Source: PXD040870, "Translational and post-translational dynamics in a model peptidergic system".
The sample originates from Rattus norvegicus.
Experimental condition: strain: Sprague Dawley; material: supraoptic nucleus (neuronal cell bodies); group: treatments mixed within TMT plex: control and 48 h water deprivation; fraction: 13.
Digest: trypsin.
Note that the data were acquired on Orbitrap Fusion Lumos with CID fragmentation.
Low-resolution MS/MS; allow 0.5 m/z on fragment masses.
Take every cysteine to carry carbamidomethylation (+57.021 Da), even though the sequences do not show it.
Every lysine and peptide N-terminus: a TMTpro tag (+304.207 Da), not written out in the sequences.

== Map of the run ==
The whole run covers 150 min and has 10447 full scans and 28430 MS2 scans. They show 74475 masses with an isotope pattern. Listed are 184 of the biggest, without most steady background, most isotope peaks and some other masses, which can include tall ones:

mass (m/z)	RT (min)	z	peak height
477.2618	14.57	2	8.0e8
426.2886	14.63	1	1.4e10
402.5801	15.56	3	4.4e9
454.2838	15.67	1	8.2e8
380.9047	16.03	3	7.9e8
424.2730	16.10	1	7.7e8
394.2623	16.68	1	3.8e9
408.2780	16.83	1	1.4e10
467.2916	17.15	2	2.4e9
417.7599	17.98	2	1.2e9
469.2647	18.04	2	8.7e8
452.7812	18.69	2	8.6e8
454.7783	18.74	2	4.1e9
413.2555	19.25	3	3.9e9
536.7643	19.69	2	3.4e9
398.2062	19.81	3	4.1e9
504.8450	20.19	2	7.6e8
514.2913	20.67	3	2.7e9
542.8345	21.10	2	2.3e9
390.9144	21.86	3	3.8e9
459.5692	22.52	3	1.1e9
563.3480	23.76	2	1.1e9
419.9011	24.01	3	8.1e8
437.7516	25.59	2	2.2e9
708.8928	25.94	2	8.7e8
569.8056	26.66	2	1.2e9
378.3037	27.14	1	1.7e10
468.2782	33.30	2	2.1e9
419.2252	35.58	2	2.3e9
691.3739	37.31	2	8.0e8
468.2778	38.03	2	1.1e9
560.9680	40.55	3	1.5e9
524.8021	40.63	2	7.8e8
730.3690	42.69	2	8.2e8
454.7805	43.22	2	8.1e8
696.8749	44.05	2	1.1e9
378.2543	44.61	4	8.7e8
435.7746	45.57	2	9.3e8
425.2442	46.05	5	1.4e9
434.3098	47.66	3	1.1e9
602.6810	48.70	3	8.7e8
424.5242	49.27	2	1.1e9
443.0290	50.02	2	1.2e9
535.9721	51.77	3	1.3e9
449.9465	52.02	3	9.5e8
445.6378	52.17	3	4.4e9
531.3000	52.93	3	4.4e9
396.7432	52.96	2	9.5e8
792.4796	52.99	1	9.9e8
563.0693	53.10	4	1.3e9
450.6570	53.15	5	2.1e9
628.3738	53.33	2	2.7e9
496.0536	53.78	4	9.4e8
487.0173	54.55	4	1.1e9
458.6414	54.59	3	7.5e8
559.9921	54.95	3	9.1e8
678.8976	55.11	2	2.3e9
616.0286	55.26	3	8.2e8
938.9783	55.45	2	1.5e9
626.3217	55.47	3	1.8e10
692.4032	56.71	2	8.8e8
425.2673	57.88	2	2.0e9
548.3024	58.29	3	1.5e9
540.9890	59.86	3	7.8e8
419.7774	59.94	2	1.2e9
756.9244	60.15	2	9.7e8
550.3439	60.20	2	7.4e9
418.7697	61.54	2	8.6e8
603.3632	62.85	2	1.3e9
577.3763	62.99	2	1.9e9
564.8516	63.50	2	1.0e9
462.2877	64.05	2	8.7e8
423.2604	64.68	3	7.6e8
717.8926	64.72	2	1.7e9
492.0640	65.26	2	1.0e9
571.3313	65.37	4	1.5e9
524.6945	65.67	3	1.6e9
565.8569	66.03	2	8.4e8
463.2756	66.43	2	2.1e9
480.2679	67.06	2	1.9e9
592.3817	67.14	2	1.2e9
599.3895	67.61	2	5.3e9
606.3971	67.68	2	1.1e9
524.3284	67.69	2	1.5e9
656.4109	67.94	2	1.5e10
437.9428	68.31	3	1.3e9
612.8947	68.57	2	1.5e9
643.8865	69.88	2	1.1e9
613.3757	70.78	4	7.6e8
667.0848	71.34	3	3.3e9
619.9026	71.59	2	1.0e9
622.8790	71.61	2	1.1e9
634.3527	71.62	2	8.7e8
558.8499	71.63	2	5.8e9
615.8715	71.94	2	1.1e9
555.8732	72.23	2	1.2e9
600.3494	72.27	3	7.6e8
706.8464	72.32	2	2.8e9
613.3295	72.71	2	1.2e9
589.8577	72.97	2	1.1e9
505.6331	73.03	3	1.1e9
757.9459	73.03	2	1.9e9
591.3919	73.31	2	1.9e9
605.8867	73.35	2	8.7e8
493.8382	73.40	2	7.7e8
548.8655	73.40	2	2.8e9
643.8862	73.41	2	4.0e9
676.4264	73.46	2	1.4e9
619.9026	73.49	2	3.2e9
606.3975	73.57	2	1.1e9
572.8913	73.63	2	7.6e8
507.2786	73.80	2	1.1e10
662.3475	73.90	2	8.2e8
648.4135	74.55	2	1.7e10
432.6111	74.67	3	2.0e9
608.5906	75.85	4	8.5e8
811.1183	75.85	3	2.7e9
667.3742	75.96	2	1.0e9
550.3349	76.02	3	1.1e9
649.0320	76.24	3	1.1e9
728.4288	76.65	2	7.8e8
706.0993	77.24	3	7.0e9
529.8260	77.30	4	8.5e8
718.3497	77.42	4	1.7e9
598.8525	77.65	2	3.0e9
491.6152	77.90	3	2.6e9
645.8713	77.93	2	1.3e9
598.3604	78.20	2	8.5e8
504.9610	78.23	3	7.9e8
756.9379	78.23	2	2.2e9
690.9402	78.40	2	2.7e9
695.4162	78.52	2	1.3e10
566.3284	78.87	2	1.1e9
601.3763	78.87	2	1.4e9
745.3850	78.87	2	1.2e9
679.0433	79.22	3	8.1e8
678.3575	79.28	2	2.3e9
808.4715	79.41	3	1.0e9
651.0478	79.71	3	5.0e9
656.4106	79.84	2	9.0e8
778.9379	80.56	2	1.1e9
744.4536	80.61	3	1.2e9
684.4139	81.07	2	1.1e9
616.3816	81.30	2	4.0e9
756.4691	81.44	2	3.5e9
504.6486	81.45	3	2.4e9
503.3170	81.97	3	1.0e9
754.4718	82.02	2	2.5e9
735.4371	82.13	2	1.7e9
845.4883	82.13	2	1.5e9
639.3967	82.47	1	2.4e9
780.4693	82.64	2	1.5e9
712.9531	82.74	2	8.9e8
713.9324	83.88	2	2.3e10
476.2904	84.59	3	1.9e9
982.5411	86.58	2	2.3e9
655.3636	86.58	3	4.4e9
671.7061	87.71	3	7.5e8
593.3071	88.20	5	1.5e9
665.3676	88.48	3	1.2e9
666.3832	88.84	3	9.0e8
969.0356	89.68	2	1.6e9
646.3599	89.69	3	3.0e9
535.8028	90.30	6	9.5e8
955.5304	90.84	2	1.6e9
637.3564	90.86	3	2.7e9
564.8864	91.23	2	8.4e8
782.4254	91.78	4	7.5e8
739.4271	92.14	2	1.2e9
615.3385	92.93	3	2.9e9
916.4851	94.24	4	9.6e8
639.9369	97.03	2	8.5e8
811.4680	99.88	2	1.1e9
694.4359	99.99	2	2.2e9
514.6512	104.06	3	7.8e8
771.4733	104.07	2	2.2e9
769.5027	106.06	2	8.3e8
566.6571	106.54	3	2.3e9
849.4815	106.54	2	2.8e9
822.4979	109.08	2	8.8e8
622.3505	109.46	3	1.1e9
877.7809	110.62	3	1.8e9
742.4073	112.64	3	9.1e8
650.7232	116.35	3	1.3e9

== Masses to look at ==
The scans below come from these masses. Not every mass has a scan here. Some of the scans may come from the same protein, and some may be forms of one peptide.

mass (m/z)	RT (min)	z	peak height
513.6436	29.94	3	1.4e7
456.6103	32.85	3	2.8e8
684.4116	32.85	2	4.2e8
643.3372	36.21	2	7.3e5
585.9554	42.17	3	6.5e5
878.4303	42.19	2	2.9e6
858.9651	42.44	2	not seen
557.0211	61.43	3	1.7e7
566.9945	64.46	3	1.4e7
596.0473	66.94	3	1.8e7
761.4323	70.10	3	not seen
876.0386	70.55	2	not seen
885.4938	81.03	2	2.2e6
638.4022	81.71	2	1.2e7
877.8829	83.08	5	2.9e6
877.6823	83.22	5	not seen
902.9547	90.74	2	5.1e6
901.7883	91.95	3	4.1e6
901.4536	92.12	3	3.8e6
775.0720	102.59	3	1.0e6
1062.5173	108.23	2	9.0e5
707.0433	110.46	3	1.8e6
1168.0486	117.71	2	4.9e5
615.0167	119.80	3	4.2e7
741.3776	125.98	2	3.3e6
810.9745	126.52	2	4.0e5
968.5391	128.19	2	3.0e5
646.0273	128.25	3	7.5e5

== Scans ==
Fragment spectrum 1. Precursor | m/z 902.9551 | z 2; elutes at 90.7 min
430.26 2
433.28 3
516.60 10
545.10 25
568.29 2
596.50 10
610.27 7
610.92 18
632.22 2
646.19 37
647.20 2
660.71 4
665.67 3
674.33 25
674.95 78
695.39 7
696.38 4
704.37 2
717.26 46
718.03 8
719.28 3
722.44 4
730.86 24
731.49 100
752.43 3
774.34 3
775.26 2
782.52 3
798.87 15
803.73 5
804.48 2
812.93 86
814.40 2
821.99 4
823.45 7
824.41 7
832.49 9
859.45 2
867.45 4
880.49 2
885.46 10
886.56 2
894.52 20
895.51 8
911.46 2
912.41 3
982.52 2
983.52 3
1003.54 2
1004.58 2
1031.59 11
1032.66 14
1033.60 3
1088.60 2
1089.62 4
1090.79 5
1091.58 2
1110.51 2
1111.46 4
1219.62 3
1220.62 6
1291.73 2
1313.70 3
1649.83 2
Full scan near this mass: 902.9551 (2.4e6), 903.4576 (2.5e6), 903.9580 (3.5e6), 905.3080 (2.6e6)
Assigned peaks:
y6 717.26
y7 +G 774.34
y8 +H 911.46
y9 +A 982.52
y11 +GA 1110.51
b1 +Q 433.28
b3 +YV 695.39
b4 +G 752.43
b5 +A 823.45
b6 +A 894.52
b7 +H 1031.59
b7++ 516.60
b8 +G 1088.60
b8++ 545.10
b9 +M 1219.62
b10++ +A 646.19
b11++ +G 674.33
b12++ +I 730.86
a7 1003.54
b2 or y12-H2O++ 596.50
b3 iso1 696.38
b6 iso1 895.51
Call: QYVGAAHGMAGIYY (prob. 0.99)
Source protein: RCG52346, isoform CRA_b (rCG_52346, A6K128)

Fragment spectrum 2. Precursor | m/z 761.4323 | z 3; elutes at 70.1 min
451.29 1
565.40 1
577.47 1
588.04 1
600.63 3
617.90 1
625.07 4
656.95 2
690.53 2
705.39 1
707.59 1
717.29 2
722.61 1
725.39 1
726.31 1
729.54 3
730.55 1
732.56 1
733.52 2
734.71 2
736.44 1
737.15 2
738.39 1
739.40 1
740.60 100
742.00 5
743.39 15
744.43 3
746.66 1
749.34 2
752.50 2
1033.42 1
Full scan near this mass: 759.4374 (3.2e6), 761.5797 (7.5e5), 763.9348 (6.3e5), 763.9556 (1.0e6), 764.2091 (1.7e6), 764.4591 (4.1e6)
Assigned peaks: none
Call: unidentified

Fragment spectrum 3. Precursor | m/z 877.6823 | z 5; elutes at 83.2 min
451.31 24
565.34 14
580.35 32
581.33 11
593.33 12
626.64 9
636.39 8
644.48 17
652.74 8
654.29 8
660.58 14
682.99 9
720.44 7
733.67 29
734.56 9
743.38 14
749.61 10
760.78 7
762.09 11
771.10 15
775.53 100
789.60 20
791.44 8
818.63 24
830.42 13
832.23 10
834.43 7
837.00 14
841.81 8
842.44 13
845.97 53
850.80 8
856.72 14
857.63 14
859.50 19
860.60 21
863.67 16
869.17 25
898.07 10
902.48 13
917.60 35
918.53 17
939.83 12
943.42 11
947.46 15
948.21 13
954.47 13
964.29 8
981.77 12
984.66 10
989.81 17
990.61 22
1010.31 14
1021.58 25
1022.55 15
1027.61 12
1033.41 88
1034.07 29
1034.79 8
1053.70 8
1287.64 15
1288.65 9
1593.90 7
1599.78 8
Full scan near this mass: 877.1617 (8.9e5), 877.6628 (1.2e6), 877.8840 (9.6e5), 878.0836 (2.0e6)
Assigned peaks:
y1 +K 451.31
y2 +E 580.35
y3 +Y 743.38
y4 +S 830.42
y5 +S 917.60
y9 1287.64
y9++ 644.48
y10++ +K 860.60
y12++ +QN 981.77
y14++ +SG 1053.70
b7++ 626.64
b8++ +L 682.99
b9++ +T 733.67
b10++ +G 762.09
b11++ +I 818.63
b13++ +NQ 939.83
b22+++ 1033.41
b2-NH3 791.44
b5-NH3 1034.79
y2 iso1 581.33
y5 iso1 918.53
y9 iso1 1288.65
Call: KAADGVTLTGINQTGDQSGQNKPSSVSSYEK (prob. 0.99)
Source protein: Isoform 2 of Protein kinase C and casein kinase substrate in neurons 2 protein (Pacsin2, Q9QY17-2)

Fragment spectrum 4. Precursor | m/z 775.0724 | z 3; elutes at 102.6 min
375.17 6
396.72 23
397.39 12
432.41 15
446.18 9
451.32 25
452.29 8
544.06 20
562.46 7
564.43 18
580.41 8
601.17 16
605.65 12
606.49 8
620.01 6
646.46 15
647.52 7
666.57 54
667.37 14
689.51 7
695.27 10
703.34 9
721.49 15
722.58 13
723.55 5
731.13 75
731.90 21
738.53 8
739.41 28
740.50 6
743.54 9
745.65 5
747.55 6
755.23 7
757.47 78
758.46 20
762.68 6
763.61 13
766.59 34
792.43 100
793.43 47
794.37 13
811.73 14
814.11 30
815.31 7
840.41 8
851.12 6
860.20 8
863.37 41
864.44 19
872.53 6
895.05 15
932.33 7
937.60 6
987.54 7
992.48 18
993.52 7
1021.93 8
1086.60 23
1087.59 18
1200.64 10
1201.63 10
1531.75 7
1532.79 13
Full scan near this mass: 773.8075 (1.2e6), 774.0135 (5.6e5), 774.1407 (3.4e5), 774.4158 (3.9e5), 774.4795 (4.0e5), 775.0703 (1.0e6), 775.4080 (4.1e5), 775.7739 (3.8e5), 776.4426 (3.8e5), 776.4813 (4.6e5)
Assigned peaks:
y1 +K 451.32
y2 +E 580.41
y3 +D 695.27
y4 +P 792.43
y4++ 396.72
y5++ +A 432.41
y6 +E 992.48
b3 +LLD 646.46
b4 +P 743.54
b5 +E 872.53
b6 +D 987.54
b7 +V 1086.60
b7++ 544.06
b8 +N 1200.64
b8++ 601.17
b9++ +M 666.57
b10++ +E 731.13
b11 +A 1531.75
b11++ 766.59
b11-H2O++ 757.47
y5 or b13-H2O++ 863.37
y1 iso1 452.29
b3 iso1 647.52
y4 iso1 793.43
y6 iso1 993.52
b7 iso1 1087.59
Call: LLDPEDVNMEAPDEK (prob. 0.99)
Source protein: Spectrin, beta, non-erythrocytic 4 (Sptbn4, A0A0G2K677)

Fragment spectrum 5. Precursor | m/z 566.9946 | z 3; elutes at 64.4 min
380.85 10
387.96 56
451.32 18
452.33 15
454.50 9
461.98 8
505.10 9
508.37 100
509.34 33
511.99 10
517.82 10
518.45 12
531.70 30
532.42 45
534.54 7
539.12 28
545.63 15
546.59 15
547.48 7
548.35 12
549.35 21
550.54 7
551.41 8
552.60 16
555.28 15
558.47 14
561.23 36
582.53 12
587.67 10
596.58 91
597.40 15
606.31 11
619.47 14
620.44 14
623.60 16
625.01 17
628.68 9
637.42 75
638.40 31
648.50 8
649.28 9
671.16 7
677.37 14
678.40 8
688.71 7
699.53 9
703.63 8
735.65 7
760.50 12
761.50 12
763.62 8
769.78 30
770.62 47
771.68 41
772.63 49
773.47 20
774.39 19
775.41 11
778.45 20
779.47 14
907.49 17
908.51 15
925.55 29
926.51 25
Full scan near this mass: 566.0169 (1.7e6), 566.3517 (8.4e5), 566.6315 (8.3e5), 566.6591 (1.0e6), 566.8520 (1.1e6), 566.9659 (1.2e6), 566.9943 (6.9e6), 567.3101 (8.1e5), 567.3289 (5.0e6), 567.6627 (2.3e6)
Assigned peaks:
y1 +K 451.32
y2 +G 508.37
y3 +E 637.42
y4++ +H 387.96
y6++ +TF 511.99
b3 +TSL 606.31
b4 +A 677.37
b5 +T 778.45
b6 +F 925.55
b7++ +H 531.70
b8++ +E 596.58
b9++ +G 625.01
b5-H2O 760.50
b6-H2O 907.49
p-H2O+++ 561.23
y2 iso1 509.34
y3 iso1 638.40
b4 iso1 678.40
Call: TSLATFHEGK (prob. 0.99)
Source protein: WD repeat and FYVE domain-containing protein 1 (Wdfy1, A0A0G2K3L8)

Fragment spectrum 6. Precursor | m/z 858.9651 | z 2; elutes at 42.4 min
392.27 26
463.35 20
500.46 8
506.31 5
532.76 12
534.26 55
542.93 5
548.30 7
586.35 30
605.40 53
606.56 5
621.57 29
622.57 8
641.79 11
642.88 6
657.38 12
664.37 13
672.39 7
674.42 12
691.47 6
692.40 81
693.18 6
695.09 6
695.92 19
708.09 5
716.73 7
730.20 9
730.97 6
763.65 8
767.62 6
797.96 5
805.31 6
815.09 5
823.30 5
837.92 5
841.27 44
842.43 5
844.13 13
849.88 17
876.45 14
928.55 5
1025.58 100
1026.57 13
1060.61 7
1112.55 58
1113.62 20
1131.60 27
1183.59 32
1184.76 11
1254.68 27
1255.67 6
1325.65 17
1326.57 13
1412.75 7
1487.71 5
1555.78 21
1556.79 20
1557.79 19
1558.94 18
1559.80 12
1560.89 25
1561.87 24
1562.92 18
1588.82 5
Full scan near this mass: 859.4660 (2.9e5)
Assigned peaks:
y6 586.35
y7 +A 657.38
y9 +PS 841.27
y10 +S 928.55
y11 +P 1025.58
y12 +S 1112.55
y13 +A 1183.59
y14 +A 1254.68
y15 +A 1325.65
b1 +S 392.27
b2 +A 463.35
b3 +A 534.26
b4 +A 605.40
b5 +S 692.40
b7 +PS 876.45
b9 +PS 1060.61
b10 +A 1131.60
b5-H2O 674.42
a3 506.31
a5 664.37
p-H2O++ 849.88
b4 iso1 606.56
y9 iso1 842.43
y11 iso1 1026.57
y13 iso1 1184.76
y14 iso1 1255.67
y15 iso1 1326.57
Call: SAAASPSPSAPAGSVR (prob. 0.99)
Source protein: FRY like transcription coactivator (Fryl, D3ZQY4)

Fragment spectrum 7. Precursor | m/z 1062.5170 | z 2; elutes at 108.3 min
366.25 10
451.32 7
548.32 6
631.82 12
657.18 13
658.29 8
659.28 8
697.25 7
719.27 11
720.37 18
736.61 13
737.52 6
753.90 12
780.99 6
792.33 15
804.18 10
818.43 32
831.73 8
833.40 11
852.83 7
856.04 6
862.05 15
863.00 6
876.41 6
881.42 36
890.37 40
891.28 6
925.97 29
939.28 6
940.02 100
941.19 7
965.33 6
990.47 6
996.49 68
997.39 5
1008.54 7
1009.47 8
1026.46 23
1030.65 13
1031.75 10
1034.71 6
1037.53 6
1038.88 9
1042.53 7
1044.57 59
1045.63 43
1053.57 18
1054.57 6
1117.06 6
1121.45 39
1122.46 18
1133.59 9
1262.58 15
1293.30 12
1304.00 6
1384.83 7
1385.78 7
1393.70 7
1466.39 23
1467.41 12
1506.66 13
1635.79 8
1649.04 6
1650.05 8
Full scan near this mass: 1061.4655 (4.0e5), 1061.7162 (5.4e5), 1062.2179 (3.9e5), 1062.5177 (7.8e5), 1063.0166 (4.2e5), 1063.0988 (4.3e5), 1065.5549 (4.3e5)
Assigned peaks:
b4 720.37
b5 +L 833.40
b6 +Y 996.49
b7 +H 1133.59
b8 +E 1262.58
b8++ 631.82
b9 +M 1393.70
b10 +I 1506.66
b10++ 753.90
b11 +E 1635.79
b11++ 818.43
b12++ +S 862.05
b13++ +G 890.37
b14++ +V 940.02
b13-H2O++ 881.42
p-H2O++ 1053.57
b6 iso1 997.39
Call: EGNDLYHEMIESGVIN (prob. 0.99)
Source protein: ATP synthase F(1) complex catalytic subunit beta, mitochondrial (Atp5f1b, P10719)

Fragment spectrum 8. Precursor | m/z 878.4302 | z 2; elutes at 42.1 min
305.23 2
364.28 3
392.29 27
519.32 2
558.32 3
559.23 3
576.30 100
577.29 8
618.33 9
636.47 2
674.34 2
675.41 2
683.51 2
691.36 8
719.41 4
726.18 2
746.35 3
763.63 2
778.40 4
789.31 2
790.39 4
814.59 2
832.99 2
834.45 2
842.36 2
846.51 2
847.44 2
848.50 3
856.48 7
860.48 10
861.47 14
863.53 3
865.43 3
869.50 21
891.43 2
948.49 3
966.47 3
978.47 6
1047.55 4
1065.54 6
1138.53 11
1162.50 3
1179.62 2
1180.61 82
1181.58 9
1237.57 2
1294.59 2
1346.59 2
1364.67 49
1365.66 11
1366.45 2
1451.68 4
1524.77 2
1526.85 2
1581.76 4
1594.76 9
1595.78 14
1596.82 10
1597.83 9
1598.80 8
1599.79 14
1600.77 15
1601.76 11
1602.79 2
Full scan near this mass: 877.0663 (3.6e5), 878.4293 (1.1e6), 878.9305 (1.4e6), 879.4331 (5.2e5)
Assigned peaks:
y5 519.32
y6 +G 576.30
y7 +D 691.36
y8 +V 790.39
y9 +T 891.43
y10 +S 978.47
y11 +C 1138.53
y13 +PE 1364.67
b1 +S 392.29
b3 +PE 618.33
b4 +C 778.40
b5 +S 865.43
b6 +T 966.47
b7 +V 1065.54
b8 +D 1180.61
b9 +G 1237.57
b10 +G 1294.59
b13 +STV 1581.76
y6-H2O 558.32
y6-NH3 559.23
y13-H2O 1346.59
b5-H2O 847.44
b6-H2O 948.49
b7-H2O 1047.55
b8-H2O 1162.50
a1 364.28
p-H2O++ 869.50
y6 iso1 577.29
b8 iso1 1181.58
y13 iso1 1365.66
Call: SPECSTVDGGSTVR (prob. 0.99)
Source protein: Protein phosphatase 1 regulatory subunit (Ppp1r12c, A0A0G2K4R1)

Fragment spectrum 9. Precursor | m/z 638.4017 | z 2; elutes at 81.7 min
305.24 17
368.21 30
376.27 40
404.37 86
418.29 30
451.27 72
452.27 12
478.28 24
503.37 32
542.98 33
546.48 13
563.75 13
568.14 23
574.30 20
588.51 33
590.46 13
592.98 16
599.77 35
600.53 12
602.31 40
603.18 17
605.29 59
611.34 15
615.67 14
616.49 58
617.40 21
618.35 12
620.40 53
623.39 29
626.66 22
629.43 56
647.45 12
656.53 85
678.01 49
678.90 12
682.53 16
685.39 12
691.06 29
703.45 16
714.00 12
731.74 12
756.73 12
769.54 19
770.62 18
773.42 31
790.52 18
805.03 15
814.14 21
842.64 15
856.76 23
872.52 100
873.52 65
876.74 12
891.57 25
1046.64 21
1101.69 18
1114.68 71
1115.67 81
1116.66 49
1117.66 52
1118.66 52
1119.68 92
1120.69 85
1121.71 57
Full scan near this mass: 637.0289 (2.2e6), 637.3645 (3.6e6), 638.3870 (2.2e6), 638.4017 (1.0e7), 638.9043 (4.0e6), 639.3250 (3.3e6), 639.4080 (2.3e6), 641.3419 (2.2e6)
Assigned peaks:
y7 773.42
y8 +V 872.52
b1 +V 404.37
b2 +V 503.37
b3 +S 590.46
b4 +L 703.45
b5 +S 790.52
b6 +T 891.57
b8 +PI 1101.69
b4-H2O 685.39
a1 376.27
p-H2O++ 629.43
y8 iso1 873.52
Call: VVSLSTPIR (prob. 0.99)
Source protein: RCG19966 (Tspyl4, F7EPM0)

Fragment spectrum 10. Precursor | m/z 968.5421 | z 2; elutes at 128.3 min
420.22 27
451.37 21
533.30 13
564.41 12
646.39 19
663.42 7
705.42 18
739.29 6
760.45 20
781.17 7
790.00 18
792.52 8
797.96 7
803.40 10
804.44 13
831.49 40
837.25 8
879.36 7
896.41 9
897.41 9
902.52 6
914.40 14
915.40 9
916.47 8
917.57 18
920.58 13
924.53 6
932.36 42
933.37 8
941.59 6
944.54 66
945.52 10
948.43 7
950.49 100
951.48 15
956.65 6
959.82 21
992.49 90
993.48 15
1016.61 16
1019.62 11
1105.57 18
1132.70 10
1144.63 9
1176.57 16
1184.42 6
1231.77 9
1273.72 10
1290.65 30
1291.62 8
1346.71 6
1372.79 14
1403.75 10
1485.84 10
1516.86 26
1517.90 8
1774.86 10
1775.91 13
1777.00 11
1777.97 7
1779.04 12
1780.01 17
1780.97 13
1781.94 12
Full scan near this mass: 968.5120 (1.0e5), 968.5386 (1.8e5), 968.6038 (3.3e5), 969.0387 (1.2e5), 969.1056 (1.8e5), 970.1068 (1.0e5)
Assigned peaks:
y8 992.49
y9 +L 1105.57
y10 +A 1176.57
y11 +N 1290.65
y12 +L 1403.75
y13 +L 1516.86
b1 +D 420.22
b2 +L 533.30
b3 +L 646.39
b4 +N 760.45
b5 +A 831.49
b6 +L 944.54
y11-NH3 1273.72
a5 803.40
p-H2O++ 959.82
b6 iso1 945.52
y8 iso1 993.48
y11 iso1 1291.62
y13 iso1 1517.90
Call: DLLNALPNMFINTR (prob. 0.99)
Source protein: SEC24 homolog B, COPII coat complex component (Sec24b, A0ABK0LR69)

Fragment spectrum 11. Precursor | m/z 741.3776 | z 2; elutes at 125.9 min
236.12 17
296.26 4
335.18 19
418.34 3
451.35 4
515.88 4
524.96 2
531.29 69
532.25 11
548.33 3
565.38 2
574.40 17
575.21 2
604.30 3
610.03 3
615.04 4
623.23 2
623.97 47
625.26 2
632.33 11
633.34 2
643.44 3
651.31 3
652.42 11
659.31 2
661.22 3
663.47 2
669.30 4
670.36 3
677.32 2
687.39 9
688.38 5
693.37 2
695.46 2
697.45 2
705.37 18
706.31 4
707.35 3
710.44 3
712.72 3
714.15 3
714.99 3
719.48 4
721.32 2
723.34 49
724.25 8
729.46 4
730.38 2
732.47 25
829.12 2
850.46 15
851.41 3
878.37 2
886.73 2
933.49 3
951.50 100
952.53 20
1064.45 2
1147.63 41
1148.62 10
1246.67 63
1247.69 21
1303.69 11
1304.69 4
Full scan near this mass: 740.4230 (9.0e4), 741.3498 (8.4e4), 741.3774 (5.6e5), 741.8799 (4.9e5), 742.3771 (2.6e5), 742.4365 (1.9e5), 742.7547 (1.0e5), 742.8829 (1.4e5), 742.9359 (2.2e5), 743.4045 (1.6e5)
Assigned peaks:
y2 +GC 236.12
y3 +V 335.18
y5 +PV 531.29
y6 +T 632.33
y8 +DM 878.37
y9 +W 1064.45
b1 +I 418.34
b2 +W 604.30
b3 +D 719.48
b4 +M 850.46
b5 +T 951.50
b7 +PV 1147.63
b8 +V 1246.67
b9 +G 1303.69
b5-H2O 933.49
p-H2O++ 732.47
y5 iso1 532.25
y6 iso1 633.34
b4 iso1 851.41
b5 iso1 952.53
b7 iso1 1148.62
b8 iso1 1247.69
b9 iso1 1304.69
Call: IWDMTPVVGC (prob. 0.99)
Source protein: WD repeat and FYVE domain-containing protein 1 (Wdfy1, A0A0G2K3L8)

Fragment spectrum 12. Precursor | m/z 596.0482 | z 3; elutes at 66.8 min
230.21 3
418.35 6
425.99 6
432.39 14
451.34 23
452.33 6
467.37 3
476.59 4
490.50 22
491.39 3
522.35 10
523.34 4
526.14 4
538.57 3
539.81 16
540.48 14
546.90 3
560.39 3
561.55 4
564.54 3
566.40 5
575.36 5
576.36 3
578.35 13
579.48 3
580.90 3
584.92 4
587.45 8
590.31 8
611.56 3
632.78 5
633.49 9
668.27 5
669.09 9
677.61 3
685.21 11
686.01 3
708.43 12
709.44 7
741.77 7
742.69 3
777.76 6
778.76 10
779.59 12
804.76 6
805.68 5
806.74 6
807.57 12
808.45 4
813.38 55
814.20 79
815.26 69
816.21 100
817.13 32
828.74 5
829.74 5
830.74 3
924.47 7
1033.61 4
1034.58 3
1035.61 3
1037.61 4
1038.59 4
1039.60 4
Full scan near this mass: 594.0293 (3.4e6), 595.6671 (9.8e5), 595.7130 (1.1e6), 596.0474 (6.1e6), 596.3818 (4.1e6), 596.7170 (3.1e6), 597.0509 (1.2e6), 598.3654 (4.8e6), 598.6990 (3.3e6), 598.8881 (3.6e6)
Assigned peaks:
y1 +K 451.34
y2 +A 522.35
y4 +DA 708.43
y5 +V 807.57
y7++ +KE 685.21
b1 +L 418.35
b3++ +KE 490.50
b4++ +V 539.81
y3-H2O 575.36
p-H2O+++ 590.31
y1 iso1 452.33
y2 iso1 523.34
y4 iso1 709.44
y5 iso1 808.45
Call: LKEVDAAK (prob. 0.90)
Source protein: Isoform 2 of Protein kinase C and casein kinase substrate in neurons 2 protein (Pacsin2, Q9QY17-2) (or a close relative)

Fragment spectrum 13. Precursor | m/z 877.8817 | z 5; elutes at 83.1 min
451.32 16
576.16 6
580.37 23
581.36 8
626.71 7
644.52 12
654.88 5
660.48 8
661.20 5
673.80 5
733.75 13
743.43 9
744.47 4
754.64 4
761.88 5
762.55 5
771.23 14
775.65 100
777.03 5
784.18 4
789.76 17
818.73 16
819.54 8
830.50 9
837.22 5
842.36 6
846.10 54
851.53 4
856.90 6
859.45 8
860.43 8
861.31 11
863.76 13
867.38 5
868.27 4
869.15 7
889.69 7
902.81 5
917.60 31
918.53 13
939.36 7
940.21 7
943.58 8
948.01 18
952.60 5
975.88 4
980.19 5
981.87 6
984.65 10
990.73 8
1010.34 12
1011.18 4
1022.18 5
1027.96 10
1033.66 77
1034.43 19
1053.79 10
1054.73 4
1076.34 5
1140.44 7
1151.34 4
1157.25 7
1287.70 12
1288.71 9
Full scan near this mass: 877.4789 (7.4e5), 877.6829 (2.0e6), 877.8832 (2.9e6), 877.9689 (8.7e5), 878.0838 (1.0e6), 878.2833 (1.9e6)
Assigned peaks:
y1 +K 451.32
y2 +E 580.37
y3 +Y 743.43
y4 +S 830.50
y9 1287.70
y9++ 644.52
y14++ 1053.79
b9++ 733.75
b11++ +GI 818.73
b16++ 1076.34
y5 or y11++ 917.60
y13++ or b15-NH3++ 1010.34
b5-H2O or b22+++ 1033.66
y2 iso1 581.36
y3 iso1 744.47
y9 iso1 1288.71
Call: KAADGVTLTGINQTGDQSGQNKPSSVSSYEK at M+1 (prob. 0.85)
Source protein: Isoform 2 of Protein kinase C and casein kinase substrate in neurons 2 protein (Pacsin2, Q9QY17-2)

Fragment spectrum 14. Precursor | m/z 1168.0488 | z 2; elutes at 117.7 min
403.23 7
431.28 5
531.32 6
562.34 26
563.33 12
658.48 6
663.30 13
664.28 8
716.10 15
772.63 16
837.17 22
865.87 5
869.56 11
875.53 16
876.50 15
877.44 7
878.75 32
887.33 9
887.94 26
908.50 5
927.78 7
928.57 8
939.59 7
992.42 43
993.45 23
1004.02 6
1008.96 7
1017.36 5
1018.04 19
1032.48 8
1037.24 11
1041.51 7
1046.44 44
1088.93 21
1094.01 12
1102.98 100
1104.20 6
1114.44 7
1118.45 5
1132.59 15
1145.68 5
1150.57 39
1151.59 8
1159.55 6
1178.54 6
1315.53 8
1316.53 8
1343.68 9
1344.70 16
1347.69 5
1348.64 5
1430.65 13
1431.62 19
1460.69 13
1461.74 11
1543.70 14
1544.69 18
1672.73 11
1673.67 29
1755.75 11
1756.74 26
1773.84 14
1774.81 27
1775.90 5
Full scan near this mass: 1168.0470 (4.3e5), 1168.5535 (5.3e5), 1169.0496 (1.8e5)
Assigned peaks:
y5 562.34
y12 1343.68
b2 +PE 531.32
b5 +CWD 992.42
b7 +GE 1178.54
b8 +H 1315.53
b8++ 658.48
b9 +D 1430.65
b9++ 716.10
b10 +I 1543.70
b10++ 772.63
b11 +E 1672.73
b11++ 837.17
b12 +T 1773.84
b15++ +PYG 1046.44
b16++ +L 1102.98
b6-NH3 1032.48
b12-H2O 1755.75
b12-H2O++ 878.75
a7 1150.57
y6 or a3 663.30
y5 iso1 563.33
b5 iso1 993.45
b8 iso1 1316.53
Call: PECWDGEHDIETPYGLL (prob. 0.99)
Source protein: Isoform 4 of Protein NDRG4 (Ndrg4, Q9Z2L9-4) (or a close relative)

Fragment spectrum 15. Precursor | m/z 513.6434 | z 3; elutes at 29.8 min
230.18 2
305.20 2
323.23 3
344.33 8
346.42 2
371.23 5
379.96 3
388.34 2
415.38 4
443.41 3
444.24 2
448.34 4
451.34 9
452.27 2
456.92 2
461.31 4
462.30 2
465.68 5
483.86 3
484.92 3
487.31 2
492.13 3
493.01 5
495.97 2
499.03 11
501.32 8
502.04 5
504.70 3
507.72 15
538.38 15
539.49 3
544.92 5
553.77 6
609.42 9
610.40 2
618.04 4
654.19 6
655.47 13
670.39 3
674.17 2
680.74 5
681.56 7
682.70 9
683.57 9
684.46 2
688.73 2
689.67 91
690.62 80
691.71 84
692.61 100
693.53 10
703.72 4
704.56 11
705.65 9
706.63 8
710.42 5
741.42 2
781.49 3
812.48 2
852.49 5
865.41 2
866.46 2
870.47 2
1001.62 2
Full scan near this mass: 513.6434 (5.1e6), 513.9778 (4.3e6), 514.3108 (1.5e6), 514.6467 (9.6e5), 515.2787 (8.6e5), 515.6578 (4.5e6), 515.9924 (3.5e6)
Assigned peaks:
y1 +K 451.34
y2 +S 538.38
y3 +A 609.42
y4 +T 710.42
y5 +A 781.49
y6 +A 852.49
b1 +R 461.31
b4++ +PEA 379.96
b5++ +A 415.38
b7 +TA 1001.62
b7++ 501.32
b8++ +S 544.92
b3-NH3 670.39
p-H2O+++ 507.72
y1 iso1 452.27
y2 iso1 539.49
y3 iso1 610.40
Call: RPEAATASK (prob. 0.99)
Source protein: Taxilin alpha (Txlna, B2GV14)

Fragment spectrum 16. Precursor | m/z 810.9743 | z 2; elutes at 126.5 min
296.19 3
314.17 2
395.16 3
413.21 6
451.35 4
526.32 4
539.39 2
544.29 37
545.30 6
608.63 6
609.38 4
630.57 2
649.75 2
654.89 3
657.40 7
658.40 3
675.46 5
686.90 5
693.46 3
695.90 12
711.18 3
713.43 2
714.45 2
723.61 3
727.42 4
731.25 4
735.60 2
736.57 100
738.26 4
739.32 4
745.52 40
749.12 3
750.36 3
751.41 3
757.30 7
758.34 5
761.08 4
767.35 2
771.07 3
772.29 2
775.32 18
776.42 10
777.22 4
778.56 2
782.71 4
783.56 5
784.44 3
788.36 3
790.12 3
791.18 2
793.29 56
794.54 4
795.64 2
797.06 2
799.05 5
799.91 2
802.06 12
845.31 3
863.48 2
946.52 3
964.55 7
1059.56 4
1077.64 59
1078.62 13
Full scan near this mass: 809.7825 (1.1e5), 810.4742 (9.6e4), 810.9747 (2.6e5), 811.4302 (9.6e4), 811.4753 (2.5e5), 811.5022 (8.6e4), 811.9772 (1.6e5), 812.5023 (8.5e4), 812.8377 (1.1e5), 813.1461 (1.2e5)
Assigned peaks:
y5 544.29
b4 675.46
b6 +TS 863.48
b7 +T 964.55
b8 +L 1077.64
y3-H2O 314.17
y5-H2O 526.32
p-H2O++ 802.06
y5 iso1 545.30
b8 iso1 1078.62
Call: LSGLTSTLPDTVL (prob. 0.99)
Source protein: Isoform 4 of Protein NDRG4 (Ndrg4, Q9Z2L9-4) (or a close relative)

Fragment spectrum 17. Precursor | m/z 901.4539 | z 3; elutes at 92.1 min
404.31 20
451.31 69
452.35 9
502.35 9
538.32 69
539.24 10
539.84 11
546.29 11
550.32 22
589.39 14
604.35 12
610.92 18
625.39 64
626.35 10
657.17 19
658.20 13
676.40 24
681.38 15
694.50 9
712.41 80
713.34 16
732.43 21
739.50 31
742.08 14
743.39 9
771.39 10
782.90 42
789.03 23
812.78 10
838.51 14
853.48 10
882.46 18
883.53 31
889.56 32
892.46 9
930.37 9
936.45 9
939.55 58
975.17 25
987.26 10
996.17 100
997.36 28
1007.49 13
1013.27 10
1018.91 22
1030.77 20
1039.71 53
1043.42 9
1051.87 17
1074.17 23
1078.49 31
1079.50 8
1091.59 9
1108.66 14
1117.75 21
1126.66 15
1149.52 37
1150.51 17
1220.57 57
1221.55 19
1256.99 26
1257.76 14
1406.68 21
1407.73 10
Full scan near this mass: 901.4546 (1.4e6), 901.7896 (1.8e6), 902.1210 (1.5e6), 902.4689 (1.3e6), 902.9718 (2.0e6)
Assigned peaks:
y1 +K 451.31
y2 +S 538.32
y3 +S 625.39
y4 +S 712.41
y6 +GL 882.46
y12++ 742.08
y14++ +AA 812.78
b1 +V 404.31
b3 +AE 604.35
b6 +N[+0.9840]GC 936.45
b7 +A 1007.49
b8 +A 1078.49
b9 +A 1149.52
b10 +A 1220.57
b12 +GE 1406.68
b13++ +G 732.43
b14++ +L 789.03
b15++ +E 853.48
b17++ +DG 939.55
b18++ +L 996.17
b19++ +S 1039.71
b17-H2O++ 930.37
b20-H2O++ 1074.17
y8 or b21++ 1126.66
y1 iso1 452.35
y2 iso1 539.24
y3 iso1 626.35
b8 iso1 1079.50
b9 iso1 1150.51
b10 iso1 1221.55
b12 iso1 1407.73
Call: VAEN[+0.9840]GCAAAAGEGLEDGLSSSK (prob. 0.95)
Source protein: RCG19966 (Tspyl4, F7EPM0)

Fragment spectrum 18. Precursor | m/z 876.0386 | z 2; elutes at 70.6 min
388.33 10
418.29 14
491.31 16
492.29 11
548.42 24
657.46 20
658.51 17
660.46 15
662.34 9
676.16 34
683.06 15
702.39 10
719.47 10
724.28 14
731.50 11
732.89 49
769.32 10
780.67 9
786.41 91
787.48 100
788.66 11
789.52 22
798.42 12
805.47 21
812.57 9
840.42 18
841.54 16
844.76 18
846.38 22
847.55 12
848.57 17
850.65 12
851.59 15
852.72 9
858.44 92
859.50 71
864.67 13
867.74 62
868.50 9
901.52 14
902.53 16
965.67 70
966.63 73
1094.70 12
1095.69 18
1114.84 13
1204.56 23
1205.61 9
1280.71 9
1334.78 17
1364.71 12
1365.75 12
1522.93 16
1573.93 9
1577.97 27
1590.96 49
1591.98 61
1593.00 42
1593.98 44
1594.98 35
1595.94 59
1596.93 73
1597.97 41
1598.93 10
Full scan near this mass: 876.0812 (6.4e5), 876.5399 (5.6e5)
Assigned peaks:
y6 657.46
y7 +E 786.41
y8 +D 901.52
b1 +L 418.29
b2 +K 850.65
b3 +D 965.67
b4 +E 1094.70
b7++ +NAA 676.16
Call: LKDENAALIR (prob. 0.99)
Source protein: Protein phosphatase 1 regulatory subunit (Ppp1r12c, A0A0G2K4R1)

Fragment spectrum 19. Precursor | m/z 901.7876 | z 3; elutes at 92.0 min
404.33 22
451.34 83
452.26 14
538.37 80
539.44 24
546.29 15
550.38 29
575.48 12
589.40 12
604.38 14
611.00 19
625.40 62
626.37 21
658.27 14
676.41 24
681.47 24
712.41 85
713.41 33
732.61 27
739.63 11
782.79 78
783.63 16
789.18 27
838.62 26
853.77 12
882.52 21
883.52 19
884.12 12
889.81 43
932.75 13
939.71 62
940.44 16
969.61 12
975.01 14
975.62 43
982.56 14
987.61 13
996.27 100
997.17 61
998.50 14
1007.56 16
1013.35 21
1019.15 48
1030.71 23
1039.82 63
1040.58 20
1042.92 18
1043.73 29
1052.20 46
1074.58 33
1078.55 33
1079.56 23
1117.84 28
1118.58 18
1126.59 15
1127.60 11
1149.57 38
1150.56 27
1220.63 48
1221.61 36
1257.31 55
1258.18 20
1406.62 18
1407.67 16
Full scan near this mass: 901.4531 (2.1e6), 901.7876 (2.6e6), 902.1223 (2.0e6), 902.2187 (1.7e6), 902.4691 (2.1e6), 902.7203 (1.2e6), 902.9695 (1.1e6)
Assigned peaks:
y1 +K 451.34
y2 +S 538.37
y3 +S 625.40
y4 +S 712.41
y6 +GL 882.52
y8 +ED 1126.59
y16++ 884.12
b1 +V 404.33
b3 +AE 604.38
b7 1007.56
b8 +A 1078.55
b9 +A 1149.57
b10 +A 1220.63
b12 +GE 1406.62
b13++ +G 732.61
b14++ +L 789.18
b15++ +E 853.77
b17++ +DG 939.71
b18++ +L 996.27
b19++ +S 1039.82
b19-H2O++ 1030.71
y1 iso1 452.26
y2 iso1 539.44
y3 iso1 626.37
b8 iso1 1079.56
y8 iso1 1127.60
b9 iso1 1150.56
b10 iso1 1221.61
b12 iso1 1407.67
Call: VAEN[+0.9840]GCAAAAGEGLEDGLSSSK at M+1 (prob. 0.90)
Source protein: RCG19966 (Tspyl4, F7EPM0)

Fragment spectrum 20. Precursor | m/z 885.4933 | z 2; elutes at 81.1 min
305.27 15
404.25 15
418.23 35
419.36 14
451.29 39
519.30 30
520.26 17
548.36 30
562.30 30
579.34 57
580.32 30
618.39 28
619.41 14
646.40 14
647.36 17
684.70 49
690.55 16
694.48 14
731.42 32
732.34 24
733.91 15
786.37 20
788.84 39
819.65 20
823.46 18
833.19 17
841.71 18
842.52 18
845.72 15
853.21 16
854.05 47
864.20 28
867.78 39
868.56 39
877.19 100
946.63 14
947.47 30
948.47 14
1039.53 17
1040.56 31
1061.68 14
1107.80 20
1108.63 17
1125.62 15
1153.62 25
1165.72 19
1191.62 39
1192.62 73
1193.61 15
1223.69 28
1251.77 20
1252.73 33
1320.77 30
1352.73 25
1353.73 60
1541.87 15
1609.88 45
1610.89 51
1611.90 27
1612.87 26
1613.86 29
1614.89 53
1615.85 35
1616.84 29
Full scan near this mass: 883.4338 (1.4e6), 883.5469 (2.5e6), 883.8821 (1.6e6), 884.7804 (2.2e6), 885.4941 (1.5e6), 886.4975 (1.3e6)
Assigned peaks:
y1 +K 451.29
y2 +Q 579.34
y3 +D 694.48
y4 +E 823.46
y6 +SE 1039.53
y9 +AEL 1352.73
b1 +I 418.23
b3 +AE 618.39
b4 +L 731.42
b6 +SE 947.47
b8 +ED 1191.62
y2-NH3 562.30
b1 iso1 419.36
b3 iso1 619.41
b6 iso1 948.47
Call: IAELSEEDQK (prob. 0.99)
Source protein: GTP-binding protein 4 (Gtpbp4, Q99P77)

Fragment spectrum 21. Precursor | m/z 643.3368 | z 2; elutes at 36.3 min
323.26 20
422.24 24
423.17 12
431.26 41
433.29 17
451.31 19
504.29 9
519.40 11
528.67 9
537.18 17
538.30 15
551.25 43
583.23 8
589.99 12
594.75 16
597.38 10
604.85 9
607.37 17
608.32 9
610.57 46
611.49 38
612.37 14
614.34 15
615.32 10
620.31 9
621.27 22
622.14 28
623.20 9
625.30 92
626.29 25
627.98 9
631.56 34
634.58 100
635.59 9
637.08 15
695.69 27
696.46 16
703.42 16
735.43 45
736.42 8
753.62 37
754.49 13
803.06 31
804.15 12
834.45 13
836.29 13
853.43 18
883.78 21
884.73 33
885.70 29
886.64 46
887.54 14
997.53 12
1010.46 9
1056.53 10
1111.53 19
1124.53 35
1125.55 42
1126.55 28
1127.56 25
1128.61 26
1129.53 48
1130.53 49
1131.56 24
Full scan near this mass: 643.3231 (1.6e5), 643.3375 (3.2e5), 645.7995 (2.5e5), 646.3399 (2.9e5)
Assigned peaks:
y4 583.23
y7 +AAQ 853.43
b1 +Q 433.29
b2 +A 504.29
b4 +AQ 703.42
b5 +M 834.45
b6 +Y 997.53
b7 +N 1111.53
p-H2O++ 634.58
Call: QAAQMYNR (prob. 0.90)
Source protein: FRY like transcription coactivator (Fryl, D3ZQY4)

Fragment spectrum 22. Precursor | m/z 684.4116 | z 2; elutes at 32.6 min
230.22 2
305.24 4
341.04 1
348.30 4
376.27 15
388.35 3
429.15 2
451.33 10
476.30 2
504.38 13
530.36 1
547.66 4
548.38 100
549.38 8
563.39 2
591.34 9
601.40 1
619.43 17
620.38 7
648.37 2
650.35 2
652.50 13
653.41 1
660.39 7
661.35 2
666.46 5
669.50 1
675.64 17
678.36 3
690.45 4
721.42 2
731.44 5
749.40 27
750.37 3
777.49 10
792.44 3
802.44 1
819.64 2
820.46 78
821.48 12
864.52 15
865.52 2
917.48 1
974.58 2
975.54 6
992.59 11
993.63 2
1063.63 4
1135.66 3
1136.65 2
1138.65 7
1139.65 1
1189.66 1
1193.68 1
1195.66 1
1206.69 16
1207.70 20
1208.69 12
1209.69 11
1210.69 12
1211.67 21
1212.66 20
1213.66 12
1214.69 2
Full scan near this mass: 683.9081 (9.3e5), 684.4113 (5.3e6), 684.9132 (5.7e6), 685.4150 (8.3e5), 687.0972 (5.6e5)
Assigned peaks:
y1 +K 451.33
y2 +P 548.38
y3 +A 619.43
y4 +A 690.45
y5 +S 777.49
y6 +S 864.52
y7 +Q 992.59
b1 +A 376.27
b2 +Q 504.38
b3 +S 591.34
b4 +S 678.36
b5 +A 749.40
b6 +A 820.46
b7 +P 917.48
y7-H2O 974.58
y7-NH3 975.54
b4-H2O 660.39
b5-H2O 731.44
b6-H2O 802.44
a1 348.30
a2 476.30
a3 563.39
a4 650.35
a5 721.42
a6 792.44
p-H2O++ 675.64
y2 iso1 549.38
y3 iso1 620.38
b5 iso1 750.37
b6 iso1 821.48
y6 iso1 865.52
y7 iso1 993.63
Call: AQSSAAPK (prob. 0.99)
Source protein: ATP synthase F(1) complex catalytic subunit beta, mitochondrial (Atp5f1b, P10719)

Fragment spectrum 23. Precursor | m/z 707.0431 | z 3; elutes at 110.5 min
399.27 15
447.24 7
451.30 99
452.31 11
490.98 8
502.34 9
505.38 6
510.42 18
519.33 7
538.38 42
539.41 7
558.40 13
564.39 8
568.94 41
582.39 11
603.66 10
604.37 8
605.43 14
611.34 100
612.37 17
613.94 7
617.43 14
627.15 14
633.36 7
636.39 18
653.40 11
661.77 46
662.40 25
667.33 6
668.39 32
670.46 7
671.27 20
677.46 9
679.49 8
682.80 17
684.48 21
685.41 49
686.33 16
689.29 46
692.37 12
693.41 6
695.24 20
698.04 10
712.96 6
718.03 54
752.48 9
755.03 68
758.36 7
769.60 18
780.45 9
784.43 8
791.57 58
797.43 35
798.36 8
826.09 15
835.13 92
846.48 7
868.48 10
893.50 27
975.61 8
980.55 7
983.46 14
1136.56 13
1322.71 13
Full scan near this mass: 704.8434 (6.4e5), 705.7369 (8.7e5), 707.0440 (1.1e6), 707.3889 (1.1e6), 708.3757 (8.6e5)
Assigned peaks:
y1 +K 451.30
y2 +C 611.34
y3 +W 797.43
y3++ 399.27
y4 +A 868.48
y5 +D 983.46
y8++ +SGV 613.94
y9++ +L 670.46
b2 +AE 505.38
b3 +Q 633.36
b4 +F 780.45
b5 +L 893.50
b6 +S 980.55
b6++ 490.98
b7++ +G 519.33
b8 +V 1136.56
b8++ 568.94
b10 +DA 1322.71
b10++ 661.77
b11++ +W 755.03
b12++ +C 835.13
b7-H2O++ 510.42
b9-H2O++ 617.43
b12-H2O++ 826.09
a4 752.48
a3 or y8-NH3++ 605.43
y1 iso1 452.31
y2 iso1 612.37
y3 iso1 798.36
Call: AEQFLSGVDAWCK (prob. 0.99)
Source protein: Kalirin (Kalrn, P97924)

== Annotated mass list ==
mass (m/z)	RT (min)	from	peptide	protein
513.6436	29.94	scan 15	RPEAATASK	Txlna
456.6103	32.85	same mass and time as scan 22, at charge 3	AQSSAAPK	Atp5f1b
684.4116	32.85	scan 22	AQSSAAPK	Atp5f1b
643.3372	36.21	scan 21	QAAQMYNR	Fryl
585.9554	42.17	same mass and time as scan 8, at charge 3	SPECSTVDGGSTVR	Ppp1r12c
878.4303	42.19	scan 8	SPECSTVDGGSTVR	Ppp1r12c
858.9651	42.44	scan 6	SAAASPSPSAPAGSVR	Fryl
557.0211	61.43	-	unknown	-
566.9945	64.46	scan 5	TSLATFHEGK	Wdfy1
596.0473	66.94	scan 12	LKEVDAAK	Pacsin2 (or a close relative)
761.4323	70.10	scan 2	unknown	-
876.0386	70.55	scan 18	LKDENAALIR	Ppp1r12c
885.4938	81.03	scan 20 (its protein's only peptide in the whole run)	IAELSEEDQK	Gtpbp4 (rests on one peptide)
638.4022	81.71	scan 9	VVSLSTPIR	Tspyl4
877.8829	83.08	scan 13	KAADGVTLTGINQTGDQSGQNKPSSVSSYEK at M+1	Pacsin2
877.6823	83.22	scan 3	KAADGVTLTGINQTGDQSGQNKPSSVSSYEK	Pacsin2
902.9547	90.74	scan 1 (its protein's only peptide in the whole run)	QYVGAAHGMAGIYY	RCG52346, isoform CRA_b (A6K128) (rests on one peptide)
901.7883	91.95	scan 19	VAEN[+0.9840]GCAAAAGEGLEDGLSSSK at M+1	Tspyl4
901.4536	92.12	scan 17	VAEN[+0.9840]GCAAAAGEGLEDGLSSSK	Tspyl4
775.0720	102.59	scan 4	LLDPEDVNMEAPDEK	Sptbn4
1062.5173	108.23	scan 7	EGNDLYHEMIESGVIN	Atp5f1b
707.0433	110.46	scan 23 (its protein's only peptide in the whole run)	AEQFLSGVDAWCK	Kalrn (rests on one peptide)
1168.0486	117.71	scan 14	PECWDGEHDIETPYGLL	Ndrg4 (or a close relative)
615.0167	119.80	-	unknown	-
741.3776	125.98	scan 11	IWDMTPVVGC	Wdfy1
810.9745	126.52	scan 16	LSGLTSTLPDTVL	Ndrg4 (or a close relative)
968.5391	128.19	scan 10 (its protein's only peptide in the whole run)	DLLNALPNMFINTR	Sec24b (rests on one peptide)
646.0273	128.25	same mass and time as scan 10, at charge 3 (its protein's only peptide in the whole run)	DLLNALPNMFINTR	Sec24b (rests on one peptide)

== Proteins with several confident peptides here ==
- Scans 3, 12 and 13: 2 peptides of Isoform 2 of Protein kinase C and casein kinase substrate in neurons 2 protein (Pacsin2, Q9QY17-2). These scans cover residues 149-156 and 321-351 of its 447 residues. 1 of the peptides could also come from a close relative.
- Scans 5 and 11: 2 peptides of WD repeat and FYVE domain-containing protein 1 (Wdfy1, A0A0G2K3L8). These scans cover residues 357-366 and 392-401 of its 410 residues.
- Scans 6 and 21: 2 peptides of FRY like transcription coactivator (Fryl, D3ZQY4). These scans cover residues 763-770 and 985-1000 of its 3118 residues.
- Scans 7 and 22: 2 peptides of ATP synthase F(1) complex catalytic subunit beta, mitochondrial (Atp5f1b, P10719). These scans cover residues 48-55 and 242-257 of its 529 residues.
- Scans 8 and 18: 2 peptides of Protein phosphatase 1 regulatory subunit (Ppp1r12c, A0A0G2K4R1). These scans cover residues 649-662 and 768-777 of its 784 residues.
- Scans 9, 17 and 19: 2 peptides of RCG19966 (Tspyl4, F7EPM0). These scans cover residues 70-91 and 316-324 of its 407 residues.
- Scans 14 and 16: 2 peptides of Isoform 4 of Protein NDRG4 (Ndrg4, Q9Z2L9-4). These scans cover residues 2-18 and 154-166 of its 339 residues. Each could also come from a close relative.